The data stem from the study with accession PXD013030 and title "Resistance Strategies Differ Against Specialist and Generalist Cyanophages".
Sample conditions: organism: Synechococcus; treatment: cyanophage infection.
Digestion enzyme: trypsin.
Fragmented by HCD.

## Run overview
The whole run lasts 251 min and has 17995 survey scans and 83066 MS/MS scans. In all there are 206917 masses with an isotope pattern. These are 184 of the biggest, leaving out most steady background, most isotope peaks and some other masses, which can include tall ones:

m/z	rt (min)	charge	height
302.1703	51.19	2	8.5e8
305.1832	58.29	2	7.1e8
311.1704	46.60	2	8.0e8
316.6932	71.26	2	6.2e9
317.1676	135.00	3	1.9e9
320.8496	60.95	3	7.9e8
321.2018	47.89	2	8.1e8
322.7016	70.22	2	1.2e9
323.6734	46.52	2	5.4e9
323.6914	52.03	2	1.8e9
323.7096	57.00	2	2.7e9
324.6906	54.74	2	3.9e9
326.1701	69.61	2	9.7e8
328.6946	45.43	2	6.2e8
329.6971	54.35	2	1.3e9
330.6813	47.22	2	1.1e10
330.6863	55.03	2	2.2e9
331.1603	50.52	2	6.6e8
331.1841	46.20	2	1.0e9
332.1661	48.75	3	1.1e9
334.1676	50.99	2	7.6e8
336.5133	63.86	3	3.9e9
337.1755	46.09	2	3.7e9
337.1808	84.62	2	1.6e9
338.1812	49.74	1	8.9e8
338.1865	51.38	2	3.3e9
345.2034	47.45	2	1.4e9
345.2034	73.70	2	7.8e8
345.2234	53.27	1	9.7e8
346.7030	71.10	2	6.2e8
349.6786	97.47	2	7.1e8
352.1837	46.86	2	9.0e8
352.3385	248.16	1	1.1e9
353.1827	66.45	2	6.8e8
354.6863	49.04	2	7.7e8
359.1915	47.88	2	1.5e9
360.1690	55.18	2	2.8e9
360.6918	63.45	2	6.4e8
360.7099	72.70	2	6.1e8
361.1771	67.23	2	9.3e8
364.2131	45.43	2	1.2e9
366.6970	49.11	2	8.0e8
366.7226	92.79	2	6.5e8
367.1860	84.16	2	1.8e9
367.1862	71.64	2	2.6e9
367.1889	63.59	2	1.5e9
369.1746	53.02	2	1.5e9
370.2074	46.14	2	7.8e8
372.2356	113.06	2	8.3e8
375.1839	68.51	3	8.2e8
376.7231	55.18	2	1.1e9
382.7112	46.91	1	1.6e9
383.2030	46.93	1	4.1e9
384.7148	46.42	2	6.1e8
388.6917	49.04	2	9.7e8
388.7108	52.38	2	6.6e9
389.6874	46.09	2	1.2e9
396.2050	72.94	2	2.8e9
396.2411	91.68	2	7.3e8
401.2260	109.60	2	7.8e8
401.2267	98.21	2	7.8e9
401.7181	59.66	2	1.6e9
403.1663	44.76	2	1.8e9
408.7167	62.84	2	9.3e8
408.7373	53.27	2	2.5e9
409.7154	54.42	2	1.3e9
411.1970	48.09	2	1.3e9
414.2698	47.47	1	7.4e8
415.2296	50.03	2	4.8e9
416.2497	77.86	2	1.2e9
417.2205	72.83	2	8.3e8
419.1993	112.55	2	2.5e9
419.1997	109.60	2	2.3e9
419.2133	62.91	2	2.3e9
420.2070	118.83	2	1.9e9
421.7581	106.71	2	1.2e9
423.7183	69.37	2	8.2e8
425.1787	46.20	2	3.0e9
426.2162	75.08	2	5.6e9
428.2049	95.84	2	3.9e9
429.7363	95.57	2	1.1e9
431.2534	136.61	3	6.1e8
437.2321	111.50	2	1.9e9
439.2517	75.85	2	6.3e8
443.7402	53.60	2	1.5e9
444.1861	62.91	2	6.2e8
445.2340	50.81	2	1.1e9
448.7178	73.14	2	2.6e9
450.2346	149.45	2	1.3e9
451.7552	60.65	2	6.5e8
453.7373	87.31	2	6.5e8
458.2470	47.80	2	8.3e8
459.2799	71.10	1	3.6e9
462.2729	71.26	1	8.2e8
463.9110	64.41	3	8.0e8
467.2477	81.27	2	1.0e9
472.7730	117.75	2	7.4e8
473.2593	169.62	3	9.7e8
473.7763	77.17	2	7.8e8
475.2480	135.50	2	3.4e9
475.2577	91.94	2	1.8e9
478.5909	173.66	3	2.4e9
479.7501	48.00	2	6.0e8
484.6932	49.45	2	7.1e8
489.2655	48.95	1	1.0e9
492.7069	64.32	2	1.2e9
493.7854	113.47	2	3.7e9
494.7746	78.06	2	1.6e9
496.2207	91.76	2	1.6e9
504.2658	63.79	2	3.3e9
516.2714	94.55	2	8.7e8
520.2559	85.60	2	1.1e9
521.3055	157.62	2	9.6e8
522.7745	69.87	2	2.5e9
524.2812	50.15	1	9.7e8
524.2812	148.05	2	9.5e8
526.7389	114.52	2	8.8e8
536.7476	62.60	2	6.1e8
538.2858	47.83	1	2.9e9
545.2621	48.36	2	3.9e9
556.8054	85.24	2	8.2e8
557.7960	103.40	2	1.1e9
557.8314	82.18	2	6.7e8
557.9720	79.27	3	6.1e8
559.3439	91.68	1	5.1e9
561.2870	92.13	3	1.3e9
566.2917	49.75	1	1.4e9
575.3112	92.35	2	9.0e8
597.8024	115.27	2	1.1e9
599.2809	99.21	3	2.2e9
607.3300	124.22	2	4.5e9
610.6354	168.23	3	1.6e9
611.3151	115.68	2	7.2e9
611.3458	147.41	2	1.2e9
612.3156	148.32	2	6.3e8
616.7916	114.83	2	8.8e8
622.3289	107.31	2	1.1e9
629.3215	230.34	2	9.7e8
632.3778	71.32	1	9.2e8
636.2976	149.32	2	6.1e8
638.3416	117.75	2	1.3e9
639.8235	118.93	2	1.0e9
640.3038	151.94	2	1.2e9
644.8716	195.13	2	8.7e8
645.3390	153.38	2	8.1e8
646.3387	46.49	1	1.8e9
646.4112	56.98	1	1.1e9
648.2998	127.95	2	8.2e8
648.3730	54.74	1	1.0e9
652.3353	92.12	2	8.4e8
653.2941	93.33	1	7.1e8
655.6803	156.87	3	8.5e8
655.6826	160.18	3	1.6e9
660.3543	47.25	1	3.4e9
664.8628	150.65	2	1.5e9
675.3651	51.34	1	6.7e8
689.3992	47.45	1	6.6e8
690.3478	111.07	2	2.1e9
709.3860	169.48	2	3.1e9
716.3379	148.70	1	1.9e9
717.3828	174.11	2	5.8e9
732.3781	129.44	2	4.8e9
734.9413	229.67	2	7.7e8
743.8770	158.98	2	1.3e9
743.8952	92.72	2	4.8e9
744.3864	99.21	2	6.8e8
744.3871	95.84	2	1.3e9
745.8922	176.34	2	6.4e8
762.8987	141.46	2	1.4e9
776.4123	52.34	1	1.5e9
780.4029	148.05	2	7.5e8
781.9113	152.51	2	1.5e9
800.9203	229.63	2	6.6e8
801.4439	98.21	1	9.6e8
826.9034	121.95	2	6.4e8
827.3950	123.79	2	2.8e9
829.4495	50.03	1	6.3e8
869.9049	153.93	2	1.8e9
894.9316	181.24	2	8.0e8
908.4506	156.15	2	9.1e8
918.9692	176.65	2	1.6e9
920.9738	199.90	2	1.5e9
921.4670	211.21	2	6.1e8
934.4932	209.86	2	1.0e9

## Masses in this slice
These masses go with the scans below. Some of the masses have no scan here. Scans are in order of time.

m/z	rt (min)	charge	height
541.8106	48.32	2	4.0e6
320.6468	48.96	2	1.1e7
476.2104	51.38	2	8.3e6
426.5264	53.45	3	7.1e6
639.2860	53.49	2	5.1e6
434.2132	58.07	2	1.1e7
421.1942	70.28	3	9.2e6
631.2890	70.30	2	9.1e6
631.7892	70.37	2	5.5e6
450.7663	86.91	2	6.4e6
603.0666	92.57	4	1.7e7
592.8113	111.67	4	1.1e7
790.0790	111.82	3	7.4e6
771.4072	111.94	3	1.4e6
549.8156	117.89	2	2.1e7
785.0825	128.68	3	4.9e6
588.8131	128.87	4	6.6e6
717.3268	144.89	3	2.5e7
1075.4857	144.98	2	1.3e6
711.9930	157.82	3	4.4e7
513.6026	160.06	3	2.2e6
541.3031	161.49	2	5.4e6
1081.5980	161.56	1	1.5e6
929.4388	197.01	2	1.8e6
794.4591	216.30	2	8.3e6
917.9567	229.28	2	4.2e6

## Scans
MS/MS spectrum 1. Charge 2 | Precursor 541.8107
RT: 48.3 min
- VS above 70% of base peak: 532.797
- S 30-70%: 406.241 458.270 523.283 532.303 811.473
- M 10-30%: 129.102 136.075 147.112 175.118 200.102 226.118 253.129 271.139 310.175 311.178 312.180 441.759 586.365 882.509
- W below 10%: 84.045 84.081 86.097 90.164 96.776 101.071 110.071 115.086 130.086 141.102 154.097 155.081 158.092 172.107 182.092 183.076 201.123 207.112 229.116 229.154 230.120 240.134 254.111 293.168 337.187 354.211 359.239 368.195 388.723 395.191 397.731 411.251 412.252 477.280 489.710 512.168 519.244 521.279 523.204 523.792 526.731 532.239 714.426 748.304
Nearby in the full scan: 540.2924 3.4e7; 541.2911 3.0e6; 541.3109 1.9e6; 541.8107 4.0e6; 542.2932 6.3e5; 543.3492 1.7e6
Peptide call: QAAPQKPVSR as its M+1 isotope (99%)
Assignments: 84.045 (imm Q-NH3); 84.081 (imm K-NH3); 101.071 (a1); 158.092 (y1-NH3); 172.107 (a2); 175.118 (y1); 182.092 (b2-H2O); 183.076 (b2-NH3); 200.102 (b2); 226.118 (int(PQ)); 240.134 (int(AAP)); 253.129 (b3-H2O); 254.111 (b3-NH3); 271.139 (b3); 354.211 (int(PQK)); 368.195 (b4); 397.731 (y7-NH3++); 406.241 (y7++); 412.252 (int(KPVS)); 441.759 (y8++); 458.270 (y4); 477.280 (y9++); 532.303 (prec-H2O++); 532.797 (prec-NH3++); 586.365 (y5); 714.426 (y6); 811.473 (y7); 882.509 (y8)

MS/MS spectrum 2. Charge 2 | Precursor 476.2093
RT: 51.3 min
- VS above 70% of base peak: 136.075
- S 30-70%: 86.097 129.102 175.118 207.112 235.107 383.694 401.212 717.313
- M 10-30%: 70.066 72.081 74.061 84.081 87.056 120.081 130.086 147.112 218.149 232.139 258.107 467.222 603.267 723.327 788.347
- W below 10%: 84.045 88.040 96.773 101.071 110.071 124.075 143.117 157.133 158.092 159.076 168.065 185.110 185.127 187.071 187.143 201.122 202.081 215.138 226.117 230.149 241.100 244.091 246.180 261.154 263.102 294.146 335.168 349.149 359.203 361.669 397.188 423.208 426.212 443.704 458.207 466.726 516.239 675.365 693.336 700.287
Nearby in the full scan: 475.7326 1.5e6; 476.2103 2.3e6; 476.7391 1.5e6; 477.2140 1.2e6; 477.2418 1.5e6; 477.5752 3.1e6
Peptide call: YANSDPER (95%)
Assignments: 70.066 (imm P); 84.045 (imm E-H2O); 87.056 (imm N); 88.040 (imm D); 136.075 (imm Y); 158.092 (y1-NH3); 175.118 (y1); 202.081 (int(NS)); 207.112 (a2); 235.107 (b2); 349.149 (b3); 401.212 (y3); 516.239 (y4); 603.267 (y5); 700.287 (y6-NH3); 717.313 (y6); 788.347 (y7)

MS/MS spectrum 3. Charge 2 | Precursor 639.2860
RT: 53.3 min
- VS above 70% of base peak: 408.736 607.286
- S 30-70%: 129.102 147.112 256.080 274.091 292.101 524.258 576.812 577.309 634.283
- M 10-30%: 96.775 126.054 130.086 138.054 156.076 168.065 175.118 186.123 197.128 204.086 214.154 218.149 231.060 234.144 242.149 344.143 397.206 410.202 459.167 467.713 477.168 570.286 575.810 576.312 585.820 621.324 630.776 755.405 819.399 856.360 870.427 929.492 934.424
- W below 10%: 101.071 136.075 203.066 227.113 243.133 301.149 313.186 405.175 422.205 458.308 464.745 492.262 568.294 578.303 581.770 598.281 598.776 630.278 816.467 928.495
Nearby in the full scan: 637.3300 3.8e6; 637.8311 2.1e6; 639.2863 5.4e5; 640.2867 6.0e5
Peptide call: DDLDGKPDQM(ox)K (99%)
Assignments: 101.071 (imm Q); 129.102 (y1-H2O); 130.086 (y1-NH3); 147.112 (y1); 203.066 (a2); 231.060 (b2); 301.149 (int(DGK)); 344.143 (b3); 405.175 (y3-NH3); 410.202 (y7++); 422.205 (y3); 459.167 (b4); 467.713 (y8++); 492.262 (y9-CH4SO++); 524.258 (y9++); 570.286 (y5-CH4SO); 581.770 (y10++); 607.286 (prec-CH4SO++); 630.278 (prec-H2O++); 630.776 (prec-NH3++); 634.283 (y5); 755.405 (y7-CH4SO); 819.399 (y7); 856.360 (b8); 870.427 (y8-CH4SO); 934.424 (y8)

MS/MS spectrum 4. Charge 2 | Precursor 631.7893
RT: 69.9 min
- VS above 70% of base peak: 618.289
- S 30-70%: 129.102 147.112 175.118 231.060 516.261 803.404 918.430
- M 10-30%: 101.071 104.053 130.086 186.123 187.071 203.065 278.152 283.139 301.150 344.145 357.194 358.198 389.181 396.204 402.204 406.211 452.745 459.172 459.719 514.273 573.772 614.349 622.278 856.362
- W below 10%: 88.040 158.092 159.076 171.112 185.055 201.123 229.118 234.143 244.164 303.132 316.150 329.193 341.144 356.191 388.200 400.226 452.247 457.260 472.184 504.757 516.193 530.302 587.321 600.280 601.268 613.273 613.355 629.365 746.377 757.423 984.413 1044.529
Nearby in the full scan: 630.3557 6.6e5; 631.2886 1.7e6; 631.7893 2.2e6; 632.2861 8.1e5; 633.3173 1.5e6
Peptide call: DDLDGKPDQMK as its M+1 isotope (99%)
Assignments: 88.040 (a1); 101.071 (imm Q); 104.053 (imm M); 129.102 (y1-H2O); 130.086 (y1-NH3); 147.112 (y1); 186.123 (int(GK)); 201.123 (int(DL-CO)); 203.065 (a2); 229.118 (int(DL)); 231.060 (b2); 278.152 (y2); 301.150 (int(DGK)); 316.150 (a3); 341.144 (int(PDQ)); 344.145 (b3); 388.200 (y3-H2O); 389.181 (y3-NH3); 402.204 (y7++); 406.211 (y3); 459.172 (b4); 459.719 (y8++); 472.184 (int(PDQM)); 516.193 (b5); 516.261 (y9++); 573.772 (y10++); 600.280 (y5-H2O); 601.268 (y5-NH3); 618.289 (y5); 622.278 (prec-H2O++); 746.377 (y6); 803.404 (y7); 856.362 (b8); 918.430 (y8); 984.413 (b9)

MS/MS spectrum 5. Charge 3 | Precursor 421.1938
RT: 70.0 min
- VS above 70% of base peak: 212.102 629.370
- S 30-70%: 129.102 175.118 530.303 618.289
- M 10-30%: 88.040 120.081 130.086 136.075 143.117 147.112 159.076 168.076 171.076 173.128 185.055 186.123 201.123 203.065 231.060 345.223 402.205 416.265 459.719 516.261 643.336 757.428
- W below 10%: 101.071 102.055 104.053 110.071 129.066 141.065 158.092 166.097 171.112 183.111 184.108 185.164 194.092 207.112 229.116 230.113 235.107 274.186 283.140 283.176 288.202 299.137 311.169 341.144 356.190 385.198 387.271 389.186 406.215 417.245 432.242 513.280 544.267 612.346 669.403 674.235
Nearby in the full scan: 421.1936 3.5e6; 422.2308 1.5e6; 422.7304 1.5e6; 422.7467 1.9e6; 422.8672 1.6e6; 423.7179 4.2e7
Against scan 3, the neutral mass is about 16.00 Da lighter. The peaks in common include scan 3's b2 and y1. Shifted by that mass, divided by the ion's charge: scan 3's y5 to 618.289, y7++ to 402.205, y8++ to 459.719, y9++ to 516.261.
Peptide call: DDLDGKPDQMK (99%)
Assignments: 88.040 (a1); 101.071 (imm Q); 104.053 (imm M); 129.102 (y1-H2O); 130.086 (y1-NH3); 147.112 (y1); 203.065 (a2); 231.060 (b2); 283.176 (int(GKP)); 341.144 (int(PDQ)); 389.186 (y3-NH3); 402.205 (y7++); 459.719 (y8++); 516.261 (y9++); 618.289 (y5)

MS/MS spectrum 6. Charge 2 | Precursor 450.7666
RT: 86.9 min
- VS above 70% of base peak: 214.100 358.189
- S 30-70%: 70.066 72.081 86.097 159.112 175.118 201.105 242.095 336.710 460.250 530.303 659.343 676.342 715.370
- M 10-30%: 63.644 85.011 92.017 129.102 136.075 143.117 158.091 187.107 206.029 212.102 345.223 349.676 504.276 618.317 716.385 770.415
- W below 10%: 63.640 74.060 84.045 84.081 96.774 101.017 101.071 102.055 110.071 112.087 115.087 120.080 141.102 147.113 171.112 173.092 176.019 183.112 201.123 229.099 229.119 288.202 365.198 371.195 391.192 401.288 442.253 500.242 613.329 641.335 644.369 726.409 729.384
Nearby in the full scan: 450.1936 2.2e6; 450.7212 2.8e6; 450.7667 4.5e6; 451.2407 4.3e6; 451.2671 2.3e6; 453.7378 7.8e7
Peptide call: IDRDILR (45%) / LDRDILR (45%) / something unlisted (10%)
Assignments, taking the likeliest candidate: 86.097 (imm L/I); 112.087 (imm R-NH3); 158.091 (y1-NH3); 175.118 (y1); 201.123 (a2); 229.119 (b2); 288.202 (y2); 336.710 (y5++); 401.288 (y3); 442.253 (prec-NH3++); 500.242 (b4); 613.329 (b5); 726.409 (b6); 770.415 (y6-NH3)

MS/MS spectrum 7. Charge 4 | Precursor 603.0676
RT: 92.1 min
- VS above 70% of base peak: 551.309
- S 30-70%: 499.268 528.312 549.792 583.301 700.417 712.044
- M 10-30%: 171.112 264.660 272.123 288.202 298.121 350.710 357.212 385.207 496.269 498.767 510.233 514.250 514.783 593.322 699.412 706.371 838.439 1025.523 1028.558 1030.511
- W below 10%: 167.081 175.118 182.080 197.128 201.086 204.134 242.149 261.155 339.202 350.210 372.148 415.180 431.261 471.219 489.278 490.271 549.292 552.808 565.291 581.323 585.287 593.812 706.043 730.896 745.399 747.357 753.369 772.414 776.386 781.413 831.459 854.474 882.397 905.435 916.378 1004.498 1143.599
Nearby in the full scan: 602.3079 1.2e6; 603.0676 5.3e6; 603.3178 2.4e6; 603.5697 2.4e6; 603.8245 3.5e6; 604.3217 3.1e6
Peptide call: AVAIMK(glut)ASATAHIGETNTPGLGGK (40%) / something unlisted (60%)
Assignments: 171.112 (b2); 204.134 (y2); 242.149 (b3); 261.155 (y3); 264.660 (y6++); 357.212 (y4-NH3); 431.261 (y5); 528.312 (y6); 1030.511 (y11); 1143.599 (y12)

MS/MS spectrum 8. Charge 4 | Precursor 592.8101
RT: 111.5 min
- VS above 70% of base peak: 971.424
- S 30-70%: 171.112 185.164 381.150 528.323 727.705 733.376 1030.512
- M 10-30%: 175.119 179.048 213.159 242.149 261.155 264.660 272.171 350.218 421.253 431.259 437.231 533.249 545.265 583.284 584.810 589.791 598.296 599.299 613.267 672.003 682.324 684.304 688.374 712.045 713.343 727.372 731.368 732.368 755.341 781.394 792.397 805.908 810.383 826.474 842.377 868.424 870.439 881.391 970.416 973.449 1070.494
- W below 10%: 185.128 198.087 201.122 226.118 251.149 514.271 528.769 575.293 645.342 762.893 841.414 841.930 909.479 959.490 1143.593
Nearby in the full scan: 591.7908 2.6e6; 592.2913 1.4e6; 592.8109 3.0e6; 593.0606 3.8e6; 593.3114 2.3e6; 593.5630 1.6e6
Peptide call: AVAIM(ox)K(cam)ASATAHIGETNTPGLGGK (70%) / something unlisted (30%)
Assignments: 171.112 (b2); 242.149 (b3); 261.155 (y3); 264.660 (y6++); 431.259 (y5); 672.003 (y20+++); 733.376 (y22+++); 762.893 (b15++); 805.908 (y17++); 870.439 (b17++); 1030.512 (y11); 1143.593 (y12)

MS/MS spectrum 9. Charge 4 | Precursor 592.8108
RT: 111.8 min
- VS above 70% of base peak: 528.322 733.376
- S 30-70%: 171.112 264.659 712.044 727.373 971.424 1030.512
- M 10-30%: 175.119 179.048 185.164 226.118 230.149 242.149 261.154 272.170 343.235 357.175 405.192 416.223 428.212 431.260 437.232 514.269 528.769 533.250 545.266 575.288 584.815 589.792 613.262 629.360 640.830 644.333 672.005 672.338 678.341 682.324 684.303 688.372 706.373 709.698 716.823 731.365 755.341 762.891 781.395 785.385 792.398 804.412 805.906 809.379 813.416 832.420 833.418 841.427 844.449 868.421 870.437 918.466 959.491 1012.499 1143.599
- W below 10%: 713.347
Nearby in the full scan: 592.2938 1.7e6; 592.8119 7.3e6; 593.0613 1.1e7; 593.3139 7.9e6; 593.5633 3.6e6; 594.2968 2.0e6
Peptide call: AVAIM(ox)K(cam)ASATAHIGETNTPGLGGK (85%) / something unlisted (15%)
Assignments: 171.112 (b2); 242.149 (b3); 261.154 (y3); 264.659 (y6++); 431.260 (y5); 629.360 (y7); 640.830 (y13++); 672.005 (y20+++); 672.338 (y20+++ M+1); 709.698 (y21+++); 733.376 (y22+++); 762.891 (b15++); 804.412 (b16-H2O++); 805.906 (y17++); 813.416 (b16++); 832.420 (y18-H2O++); 841.427 (y18++); 844.449 (y9); 870.437 (b17++); 1012.499 (y11-H2O); 1030.512 (y11); 1143.599 (y12)

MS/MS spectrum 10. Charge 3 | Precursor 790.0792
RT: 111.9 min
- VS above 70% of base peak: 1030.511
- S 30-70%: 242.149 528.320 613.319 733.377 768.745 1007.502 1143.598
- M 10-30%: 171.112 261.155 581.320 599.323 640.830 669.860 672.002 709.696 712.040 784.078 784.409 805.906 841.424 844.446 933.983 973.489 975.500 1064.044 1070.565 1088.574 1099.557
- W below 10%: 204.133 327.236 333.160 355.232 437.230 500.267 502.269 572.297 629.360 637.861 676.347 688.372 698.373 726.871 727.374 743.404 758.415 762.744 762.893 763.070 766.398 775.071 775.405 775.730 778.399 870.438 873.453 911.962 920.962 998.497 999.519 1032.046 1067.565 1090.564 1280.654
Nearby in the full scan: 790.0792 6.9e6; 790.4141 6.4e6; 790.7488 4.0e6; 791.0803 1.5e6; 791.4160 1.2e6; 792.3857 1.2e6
The same neutral mass as scan 9, in a different charge state and at about the same time. Shared peaks include scan 9's y9, y11, y12, y13++, y17++, y18++, y21+++ and y22+++.
Peptide call: AVAIM(ox)K(cam)ASATAHIGETNTPGLGGK (90%)
Assignments: 171.112 (b2); 204.133 (y2); 242.149 (b3); 261.155 (y3); 327.236 (a4); 333.160 (int(M(ox)K(cam))); 355.232 (b4); 500.267 (b10-H2O++); 502.269 (b5); 572.297 (y12++); 613.319 (b12++); 629.360 (y7); 640.830 (y13++); 669.860 (b13++); 676.347 (y14++); 698.373 (b14++); 709.696 (y21+++); 726.871 (y15++); 727.374 (y15++ M+1); 733.377 (y22+++); 743.404 (y8); 758.415 (b7); 762.893 (b15++); 766.398 (y23+++); 768.745 (prec-CH4SO+++); 784.078 (prec-H2O+++); 784.409 (prec-NH3+++); 805.906 (y17++); 841.424 (y18++); 844.446 (y9); 870.438 (b17++); 911.962 (b18-H2O++); 920.962 (b18++); 933.983 (y19++); 973.489 (y10); 975.500 (y20-CH4SO++); 998.497 (y20-H2O++); 999.519 (b10-H2O); 1007.502 (y20++); 1030.511 (y11); 1032.046 (y21-CH4SO++); 1064.044 (y21++); 1067.565 (y22-CH4SO++); 1070.565 (b11-H2O); 1088.574 (b11); 1090.564 (y22-H2O++); 1099.557 (y22++); 1143.598 (y12); 1280.654 (y13)

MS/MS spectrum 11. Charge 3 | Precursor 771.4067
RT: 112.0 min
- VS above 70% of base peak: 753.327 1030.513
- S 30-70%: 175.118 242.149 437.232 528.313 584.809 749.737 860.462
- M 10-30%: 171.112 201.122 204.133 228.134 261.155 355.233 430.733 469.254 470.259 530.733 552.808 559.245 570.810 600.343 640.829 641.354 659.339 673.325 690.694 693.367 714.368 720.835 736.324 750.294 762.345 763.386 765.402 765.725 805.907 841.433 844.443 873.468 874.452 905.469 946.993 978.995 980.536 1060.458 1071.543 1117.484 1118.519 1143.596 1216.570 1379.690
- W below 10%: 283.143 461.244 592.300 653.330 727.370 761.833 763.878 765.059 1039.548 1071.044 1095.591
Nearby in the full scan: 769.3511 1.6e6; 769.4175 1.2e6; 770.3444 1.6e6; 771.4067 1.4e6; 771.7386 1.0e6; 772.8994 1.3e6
Peptide call: AVAIM(ox)KASATAHIGETNTPGLGGK as its M+1 isotope (99%)
Assignments: 171.112 (b2); 204.133 (y2); 228.134 (int(GLG)); 242.149 (b3); 261.155 (y3); 355.233 (b4); 528.313 (y6); 584.809 (b12++); 640.829 (y13++); 641.354 (b13++); 690.694 (y21+++); 714.368 (y22+++); 749.737 (prec-CH4SO+++); 765.059 (prec-H2O+++); 765.402 (prec-NH3+++); 805.907 (y17++); 841.433 (y18++); 844.443 (y9); 905.469 (y19++); 946.993 (y20-CH4SO++); 978.995 (y20++); 1030.513 (y11); 1071.044 (y22++); 1071.543 (y22++ M+1); 1143.596 (y12)

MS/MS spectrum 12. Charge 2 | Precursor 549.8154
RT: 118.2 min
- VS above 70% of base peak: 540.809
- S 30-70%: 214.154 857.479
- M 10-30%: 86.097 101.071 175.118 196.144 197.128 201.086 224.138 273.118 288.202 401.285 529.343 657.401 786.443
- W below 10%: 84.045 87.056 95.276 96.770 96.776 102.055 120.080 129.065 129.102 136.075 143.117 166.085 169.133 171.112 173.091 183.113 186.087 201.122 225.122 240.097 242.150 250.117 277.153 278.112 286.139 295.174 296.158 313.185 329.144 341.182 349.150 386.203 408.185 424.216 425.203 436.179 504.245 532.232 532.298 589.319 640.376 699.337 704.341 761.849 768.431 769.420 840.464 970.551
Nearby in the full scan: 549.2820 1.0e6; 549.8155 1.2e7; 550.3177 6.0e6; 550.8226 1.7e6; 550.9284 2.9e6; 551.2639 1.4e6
Peptide call: QIAEQQLLR (99%)
Assignments: 84.045 (imm E-H2O); 86.097 (imm L/I); 101.071 (a1); 102.055 (imm E); 173.091 (int(AE-CO)); 175.118 (y1); 201.086 (int(AE)); 214.154 (a2); 224.138 (b2-H2O); 225.122 (b2-NH3); 242.150 (b2); 288.202 (y2); 295.174 (b3-H2O); 296.158 (b3-NH3); 313.185 (b3); 329.144 (int(AEQ)); 401.285 (y3); 424.216 (b4-H2O); 425.203 (b4-NH3); 529.343 (y4); 540.809 (prec-H2O++); 640.376 (y5-NH3); 657.401 (y5); 768.431 (y6-H2O); 769.420 (y6-NH3); 786.443 (y6); 857.479 (y7)

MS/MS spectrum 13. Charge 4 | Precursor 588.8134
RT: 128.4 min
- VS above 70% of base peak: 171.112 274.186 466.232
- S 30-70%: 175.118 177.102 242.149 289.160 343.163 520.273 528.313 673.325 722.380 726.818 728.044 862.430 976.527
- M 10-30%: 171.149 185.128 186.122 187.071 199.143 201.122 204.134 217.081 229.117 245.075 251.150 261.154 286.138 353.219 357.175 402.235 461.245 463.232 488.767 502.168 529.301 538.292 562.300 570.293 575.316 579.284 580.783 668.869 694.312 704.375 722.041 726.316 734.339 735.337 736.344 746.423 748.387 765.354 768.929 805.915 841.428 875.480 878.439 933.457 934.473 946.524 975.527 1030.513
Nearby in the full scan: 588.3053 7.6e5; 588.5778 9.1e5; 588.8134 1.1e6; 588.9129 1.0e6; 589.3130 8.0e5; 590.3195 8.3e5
Peptide call: AVAIMK(cam)ASATAHIGETNTPGLGGK (30%) / AVAIM(cam)KASATAHIGETNTPGLGGK (5%) / something unlisted (65%)
Assignments, taking the likeliest candidate: 171.112 (b2); 186.122 (y2-H2O); 204.134 (y2); 242.149 (b3); 261.154 (y3); 528.313 (y6); 704.375 (y21+++); 728.044 (y22+++); 805.915 (y17++); 841.428 (y18++); 862.430 (b17++); 1030.513 (y11)

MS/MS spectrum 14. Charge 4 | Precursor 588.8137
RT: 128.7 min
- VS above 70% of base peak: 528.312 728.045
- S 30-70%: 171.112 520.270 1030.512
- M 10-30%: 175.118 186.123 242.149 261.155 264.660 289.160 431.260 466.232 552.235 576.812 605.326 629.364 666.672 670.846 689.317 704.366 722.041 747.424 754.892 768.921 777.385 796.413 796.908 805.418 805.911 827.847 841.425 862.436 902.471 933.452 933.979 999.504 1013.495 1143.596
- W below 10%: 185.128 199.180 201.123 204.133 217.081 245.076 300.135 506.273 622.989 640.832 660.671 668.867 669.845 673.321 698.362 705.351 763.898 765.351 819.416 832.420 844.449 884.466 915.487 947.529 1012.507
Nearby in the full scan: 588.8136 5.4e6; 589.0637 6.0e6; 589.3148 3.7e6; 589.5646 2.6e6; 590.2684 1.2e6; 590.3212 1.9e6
Relative to scan 9, this peptide measures about 15.99 Da lighter. Recurring here: that scan's y6++, y7, y9, y11, y12, y13++, y17++ and y18++. Moved by the same mass, divided by the ion's charge: that scan's b15++ to 754.892, b16++ to 805.418, b17++ to 862.436, y20+++ to 666.672, y21+++ to 704.366.
Peptide call: AVAIMK(cam)ASATAHIGETNTPGLGGK (85%) / AVAIM(cam)KASATAHIGETNTPGLGGK (5%)
Assignments, taking the likeliest candidate: 171.112 (b2); 185.128 (int(AI)); 186.123 (y2-H2O); 204.133 (y2); 242.149 (b3); 261.155 (y3); 264.660 (y6++); 431.260 (y5); 528.312 (y6); 605.326 (b12++); 622.989 (y19+++); 629.364 (y7); 640.832 (y13++); 666.672 (y20+++); 704.366 (y21+++); 728.045 (y22+++); 754.892 (b15++); 796.413 (b16-H2O++); 796.908 (b16-NH3++); 805.418 (b16++); 805.911 (y17++); 832.420 (y18-H2O++); 841.425 (y18++); 844.449 (y9); 862.436 (b17++); 933.979 (y19++); 999.504 (y20++); 1012.507 (y11-H2O); 1013.495 (y11-NH3); 1030.512 (y11); 1143.596 (y12)

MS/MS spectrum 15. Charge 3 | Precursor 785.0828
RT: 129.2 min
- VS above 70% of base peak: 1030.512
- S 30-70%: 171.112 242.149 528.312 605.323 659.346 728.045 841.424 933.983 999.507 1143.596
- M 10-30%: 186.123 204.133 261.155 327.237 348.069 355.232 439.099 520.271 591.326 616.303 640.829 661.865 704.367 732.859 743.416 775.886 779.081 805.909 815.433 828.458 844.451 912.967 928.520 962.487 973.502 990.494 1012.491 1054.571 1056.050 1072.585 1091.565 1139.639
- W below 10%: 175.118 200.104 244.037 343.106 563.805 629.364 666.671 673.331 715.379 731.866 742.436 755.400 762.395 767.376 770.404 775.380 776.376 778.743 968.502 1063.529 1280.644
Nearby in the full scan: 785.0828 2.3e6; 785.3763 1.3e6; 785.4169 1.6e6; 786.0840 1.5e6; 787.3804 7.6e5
Peptide call: AVAIMK(cm)ASATAHIGETNTPGLGGK (40%) / something unlisted (60%)
Assignments: 171.112 (b2); 186.123 (y2-H2O); 204.133 (y2); 242.149 (b3); 261.155 (y3); 327.237 (a4); 355.232 (b4); 528.312 (y6); 629.364 (y7); 640.829 (y13++); 743.416 (b7); 762.395 (y16++); 805.909 (b16++); 841.424 (y18++); 844.451 (y9); 973.502 (y10); 990.494 (b20++); 1012.491 (y11-H2O); 1030.512 (y11); 1143.596 (y12); 1280.644 (y13)

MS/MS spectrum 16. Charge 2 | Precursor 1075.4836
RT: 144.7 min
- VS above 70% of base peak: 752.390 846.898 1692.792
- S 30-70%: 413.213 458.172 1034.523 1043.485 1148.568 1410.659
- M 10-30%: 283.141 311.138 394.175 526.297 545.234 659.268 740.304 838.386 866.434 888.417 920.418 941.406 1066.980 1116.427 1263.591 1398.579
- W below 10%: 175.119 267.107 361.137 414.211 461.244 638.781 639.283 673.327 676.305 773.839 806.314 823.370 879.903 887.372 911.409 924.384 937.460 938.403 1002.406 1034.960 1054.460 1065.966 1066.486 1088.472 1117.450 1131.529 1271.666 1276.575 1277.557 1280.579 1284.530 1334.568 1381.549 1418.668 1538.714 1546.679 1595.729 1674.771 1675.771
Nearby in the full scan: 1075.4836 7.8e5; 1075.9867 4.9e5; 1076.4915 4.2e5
Peptide call: YFM(ox)PGQFDNPANPE(-h2o)IHFK (85%) / something unlisted (15%)
Assignments: 283.141 (a2); 311.138 (b2); 414.211 (y3-NH3); 458.172 (b3); 659.268 (int(PGQFDN)); 676.305 (b6-CH4SO); 740.304 (b6); 752.390 (y6); 823.370 (b7-CH4SO); 838.386 (y15-NH3++); 846.898 (y15++); 866.434 (y7); 887.372 (b7); 888.417 (y16-CH4SO++); 911.409 (y16-H2O++); 920.418 (y16++); 937.460 (y8); 1002.406 (b8); 1034.523 (y9); 1043.485 (prec-CH4SO++); 1066.486 (prec-H2O++); 1066.980 (prec-NH3++); 1116.427 (b9); 1131.529 (y10-NH3); 1148.568 (y10); 1263.591 (y11); 1284.530 (b11); 1334.568 (b12-CH4SO); 1381.549 (b12-NH3); 1398.579 (b12); 1410.659 (y12); 1538.714 (y13); 1595.729 (y14); 1674.771 (y15-H2O); 1675.771 (y15-NH3); 1692.792 (y15)

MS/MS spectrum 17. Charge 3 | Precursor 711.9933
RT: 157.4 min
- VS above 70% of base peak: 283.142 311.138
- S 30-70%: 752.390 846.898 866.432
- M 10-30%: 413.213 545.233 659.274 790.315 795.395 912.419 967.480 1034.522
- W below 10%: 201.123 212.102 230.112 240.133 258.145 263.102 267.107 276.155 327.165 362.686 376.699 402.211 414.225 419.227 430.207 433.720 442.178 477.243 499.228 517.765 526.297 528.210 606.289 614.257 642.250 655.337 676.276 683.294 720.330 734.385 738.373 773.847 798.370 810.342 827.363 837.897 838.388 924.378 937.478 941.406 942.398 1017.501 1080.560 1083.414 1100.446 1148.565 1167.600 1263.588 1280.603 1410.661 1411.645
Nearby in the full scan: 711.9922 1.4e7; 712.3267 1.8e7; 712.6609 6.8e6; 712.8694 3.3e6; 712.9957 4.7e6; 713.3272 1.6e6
Peptide call: YFMPGQFDNPANPE(-h2o)IHFK (30%) / something unlisted (70%)
Assignments: 212.102 (int(NP)); 283.142 (a2); 311.138 (b2); 376.699 (y6++); 433.720 (y7++); 442.178 (b3); 517.765 (y9++); 655.337 (y5); 659.274 (int(PGQFDN)); 734.385 (y6-H2O); 752.390 (y6); 798.370 (y14++); 837.897 (y15-H2O++); 838.388 (y15-NH3++); 846.898 (y15++); 866.432 (y7); 912.419 (y16++); 937.478 (y8); 1017.501 (y9-NH3); 1034.522 (y9); 1083.414 (b9-NH3); 1100.446 (b9); 1148.565 (y10); 1263.588 (y11); 1410.661 (y12)

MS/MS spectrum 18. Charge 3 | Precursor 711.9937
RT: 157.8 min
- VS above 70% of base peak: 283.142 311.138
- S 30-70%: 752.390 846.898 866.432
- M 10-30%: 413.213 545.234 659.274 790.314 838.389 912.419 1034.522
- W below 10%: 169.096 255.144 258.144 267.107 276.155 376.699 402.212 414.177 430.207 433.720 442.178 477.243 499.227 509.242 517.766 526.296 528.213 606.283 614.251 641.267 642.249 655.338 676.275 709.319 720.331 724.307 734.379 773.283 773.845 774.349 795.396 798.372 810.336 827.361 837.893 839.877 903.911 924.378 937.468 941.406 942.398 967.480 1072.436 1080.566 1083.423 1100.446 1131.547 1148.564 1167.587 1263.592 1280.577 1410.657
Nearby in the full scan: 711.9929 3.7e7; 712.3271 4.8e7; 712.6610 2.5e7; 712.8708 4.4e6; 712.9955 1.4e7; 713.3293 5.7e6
Peptide call: YFMPGQFDNPANPE(-h2o)IHFK (30%) / something unlisted (70%)
Assignments: 169.096 (int(PA)); 283.142 (a2); 311.138 (b2); 376.699 (y6++); 414.177 (a3); 433.720 (y7++); 442.178 (b3); 509.242 (int(E(-h2o)IHF)); 517.766 (y9++); 655.338 (y5); 724.307 (b6); 734.379 (y6-H2O); 752.390 (y6); 798.372 (y14++); 837.893 (y15-H2O++); 838.389 (y15-NH3++); 846.898 (y15++); 866.432 (y7); 903.911 (y16-NH3++); 912.419 (y16++); 937.468 (y8); 1034.522 (y9); 1072.436 (a9); 1083.423 (b9-NH3); 1100.446 (b9); 1131.547 (y10-NH3); 1148.564 (y10); 1263.592 (y11); 1410.657 (y12)

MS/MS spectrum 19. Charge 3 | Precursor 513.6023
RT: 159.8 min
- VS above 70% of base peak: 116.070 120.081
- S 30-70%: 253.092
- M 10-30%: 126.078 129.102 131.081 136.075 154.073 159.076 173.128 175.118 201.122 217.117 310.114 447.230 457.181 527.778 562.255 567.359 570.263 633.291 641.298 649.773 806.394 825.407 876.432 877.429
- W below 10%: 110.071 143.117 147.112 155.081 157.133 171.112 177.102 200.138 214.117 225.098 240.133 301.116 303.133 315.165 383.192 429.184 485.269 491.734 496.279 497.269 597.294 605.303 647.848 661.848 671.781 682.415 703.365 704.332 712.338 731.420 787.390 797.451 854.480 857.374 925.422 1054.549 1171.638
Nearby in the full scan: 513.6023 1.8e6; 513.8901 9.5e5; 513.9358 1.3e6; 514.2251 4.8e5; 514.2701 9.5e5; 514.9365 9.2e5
Peptide call: DHGFLATDVRPITP (99%)
Assignments: 110.071 (imm H); 116.070 (y1); 120.081 (imm F); 217.117 (y2); 225.098 (a2); 253.092 (b2); 310.114 (b3); 429.184 (a4); 457.181 (b4); 485.269 (y9++); 570.263 (b5); 605.303 (b11++); 641.298 (b6); 661.848 (b12++); 682.415 (y6); 703.365 (b13-H2O++); 797.451 (y7); 857.374 (b8)

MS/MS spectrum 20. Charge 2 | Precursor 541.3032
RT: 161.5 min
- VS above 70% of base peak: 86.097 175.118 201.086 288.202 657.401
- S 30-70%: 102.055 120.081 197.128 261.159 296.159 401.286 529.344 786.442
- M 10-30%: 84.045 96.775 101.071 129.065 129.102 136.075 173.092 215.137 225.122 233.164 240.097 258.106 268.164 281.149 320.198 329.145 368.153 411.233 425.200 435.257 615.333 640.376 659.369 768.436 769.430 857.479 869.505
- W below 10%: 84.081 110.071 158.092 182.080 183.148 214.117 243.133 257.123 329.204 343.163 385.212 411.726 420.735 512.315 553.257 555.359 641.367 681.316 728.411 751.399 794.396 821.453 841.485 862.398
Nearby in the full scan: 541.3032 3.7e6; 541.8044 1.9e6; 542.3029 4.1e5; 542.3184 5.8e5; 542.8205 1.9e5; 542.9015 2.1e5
Relative to scan 12, this peptide measures about 17.02 Da lighter. The peaks in common include scan 12's y1, y2, y3, y4, y5, y6 and y7. Moved by the same mass: that scan's b2 to 225.122, b3 to 296.159.
Peptide call: (pyro)-QIAEQQLLR (99%)
Assignments: 84.045 (a1); 86.097 (imm L/I); 101.071 (imm Q); 102.055 (imm E); 158.092 (y1-NH3); 173.092 (int(AE-CO)); 175.118 (y1); 197.128 (a2); 201.086 (int(AE)); 225.122 (b2); 240.097 (int(EQ-H2O)); 257.123 (int(QQ)); 258.106 (int(EQ)); 268.164 (a3); 288.202 (y2); 296.159 (b3); 329.145 (int(AEQ)); 329.204 (y5++); 385.212 (y6-NH3++); 401.286 (y3); 420.735 (y7-NH3++); 425.200 (b4); 512.315 (y4-NH3); 529.344 (y4); 553.257 (b5); 640.376 (y5-NH3); 657.401 (y5); 681.316 (b6); 768.436 (y6-H2O); 786.442 (y6); 794.396 (b7); 857.479 (y7)

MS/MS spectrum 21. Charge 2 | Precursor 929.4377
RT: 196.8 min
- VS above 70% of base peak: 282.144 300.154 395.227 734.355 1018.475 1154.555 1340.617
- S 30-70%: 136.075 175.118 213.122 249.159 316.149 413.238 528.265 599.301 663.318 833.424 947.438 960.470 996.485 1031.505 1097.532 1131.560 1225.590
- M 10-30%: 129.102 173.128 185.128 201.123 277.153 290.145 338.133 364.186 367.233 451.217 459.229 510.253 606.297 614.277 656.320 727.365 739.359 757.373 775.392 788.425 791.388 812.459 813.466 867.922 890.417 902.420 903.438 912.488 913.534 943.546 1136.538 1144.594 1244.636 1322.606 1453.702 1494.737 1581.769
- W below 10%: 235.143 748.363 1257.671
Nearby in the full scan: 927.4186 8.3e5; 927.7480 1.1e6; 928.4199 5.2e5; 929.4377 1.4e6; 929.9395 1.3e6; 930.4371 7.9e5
Peptide call: no peptide assigned

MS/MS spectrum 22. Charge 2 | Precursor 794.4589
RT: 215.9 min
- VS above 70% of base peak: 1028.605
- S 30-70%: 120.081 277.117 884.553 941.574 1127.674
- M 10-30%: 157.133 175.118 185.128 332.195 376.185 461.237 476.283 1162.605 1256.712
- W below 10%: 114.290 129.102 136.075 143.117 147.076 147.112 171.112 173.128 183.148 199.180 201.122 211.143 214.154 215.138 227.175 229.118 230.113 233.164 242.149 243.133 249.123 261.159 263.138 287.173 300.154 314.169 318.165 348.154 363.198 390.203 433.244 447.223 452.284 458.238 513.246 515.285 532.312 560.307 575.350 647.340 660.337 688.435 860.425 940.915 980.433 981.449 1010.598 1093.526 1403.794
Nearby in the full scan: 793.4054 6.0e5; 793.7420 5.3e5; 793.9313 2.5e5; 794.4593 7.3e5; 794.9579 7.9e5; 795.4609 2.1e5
Peptide call: ALFEVSGPVLVLSTR (99%)
Assignments: 120.081 (imm F); 157.133 (a2); 173.128 (int(LS-CO)); 175.118 (y1); 185.128 (b2); 201.122 (int(LS)); 229.118 (int(EV)); 233.164 (int(LF-CO)); 249.123 (int(FE-CO)); 261.159 (int(LF)); 277.117 (int(FE)); 332.195 (b3); 363.198 (y3); 376.185 (int(FEV)); 390.203 (int(LFE)); 433.244 (a4); 461.237 (b4); 476.283 (y4); 532.312 (a5); 560.307 (b5); 575.350 (y5); 647.340 (b6); 688.435 (y6); 884.553 (y8); 941.574 (y9); 1010.598 (y10-H2O); 1028.605 (y10); 1127.674 (y11); 1256.712 (y12); 1403.794 (y13)

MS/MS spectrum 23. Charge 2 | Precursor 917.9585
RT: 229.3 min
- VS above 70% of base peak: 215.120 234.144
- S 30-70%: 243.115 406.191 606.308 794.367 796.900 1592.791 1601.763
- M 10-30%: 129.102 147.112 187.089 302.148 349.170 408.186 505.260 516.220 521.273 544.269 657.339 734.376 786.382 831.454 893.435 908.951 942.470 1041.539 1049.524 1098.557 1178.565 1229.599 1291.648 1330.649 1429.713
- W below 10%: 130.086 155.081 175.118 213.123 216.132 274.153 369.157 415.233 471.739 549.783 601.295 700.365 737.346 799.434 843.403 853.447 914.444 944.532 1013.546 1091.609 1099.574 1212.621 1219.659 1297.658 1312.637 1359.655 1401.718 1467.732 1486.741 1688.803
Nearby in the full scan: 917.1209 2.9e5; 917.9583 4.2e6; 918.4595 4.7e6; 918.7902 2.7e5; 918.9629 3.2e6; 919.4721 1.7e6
Peptide call: unidentified

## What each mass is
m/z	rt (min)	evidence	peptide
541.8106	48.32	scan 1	QAAPQKPVSR as its M+1 isotope
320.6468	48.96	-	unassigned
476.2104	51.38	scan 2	YANSDPER
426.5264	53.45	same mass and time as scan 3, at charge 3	DDLDGKPDQM(ox)K
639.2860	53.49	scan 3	DDLDGKPDQM(ox)K
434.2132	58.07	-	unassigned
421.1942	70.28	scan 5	DDLDGKPDQMK
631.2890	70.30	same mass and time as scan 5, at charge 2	DDLDGKPDQMK
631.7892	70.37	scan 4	DDLDGKPDQMK as its M+1 isotope
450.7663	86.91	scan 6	IDRDILR (I or L uncertain)
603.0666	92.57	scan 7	AVAIMK(glut)ASATAHIGETNTPGLGGK (only a guess)
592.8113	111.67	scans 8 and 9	AVAIM(ox)K(cam)ASATAHIGETNTPGLGGK
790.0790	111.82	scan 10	AVAIM(ox)K(cam)ASATAHIGETNTPGLGGK
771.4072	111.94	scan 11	AVAIM(ox)KASATAHIGETNTPGLGGK as its M+1 isotope
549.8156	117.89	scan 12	QIAEQQLLR
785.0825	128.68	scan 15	AVAIMK(cm)ASATAHIGETNTPGLGGK (only a guess)
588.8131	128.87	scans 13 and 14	AVAIMK(cam)ASATAHIGETNTPGLGGK (site uncertain)
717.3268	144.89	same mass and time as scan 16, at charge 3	YFM(ox)PGQFDNPANPE(-h2o)IHFK
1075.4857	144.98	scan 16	YFM(ox)PGQFDNPANPE(-h2o)IHFK
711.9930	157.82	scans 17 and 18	YFMPGQFDNPANPE(-h2o)IHFK (only a guess)
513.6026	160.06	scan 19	DHGFLATDVRPITP
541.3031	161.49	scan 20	(pyro)-QIAEQQLLR
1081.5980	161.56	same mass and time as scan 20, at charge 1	(pyro)-QIAEQQLLR
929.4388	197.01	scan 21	unassigned
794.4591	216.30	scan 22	ALFEVSGPVLVLSTR
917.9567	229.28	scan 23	unassigned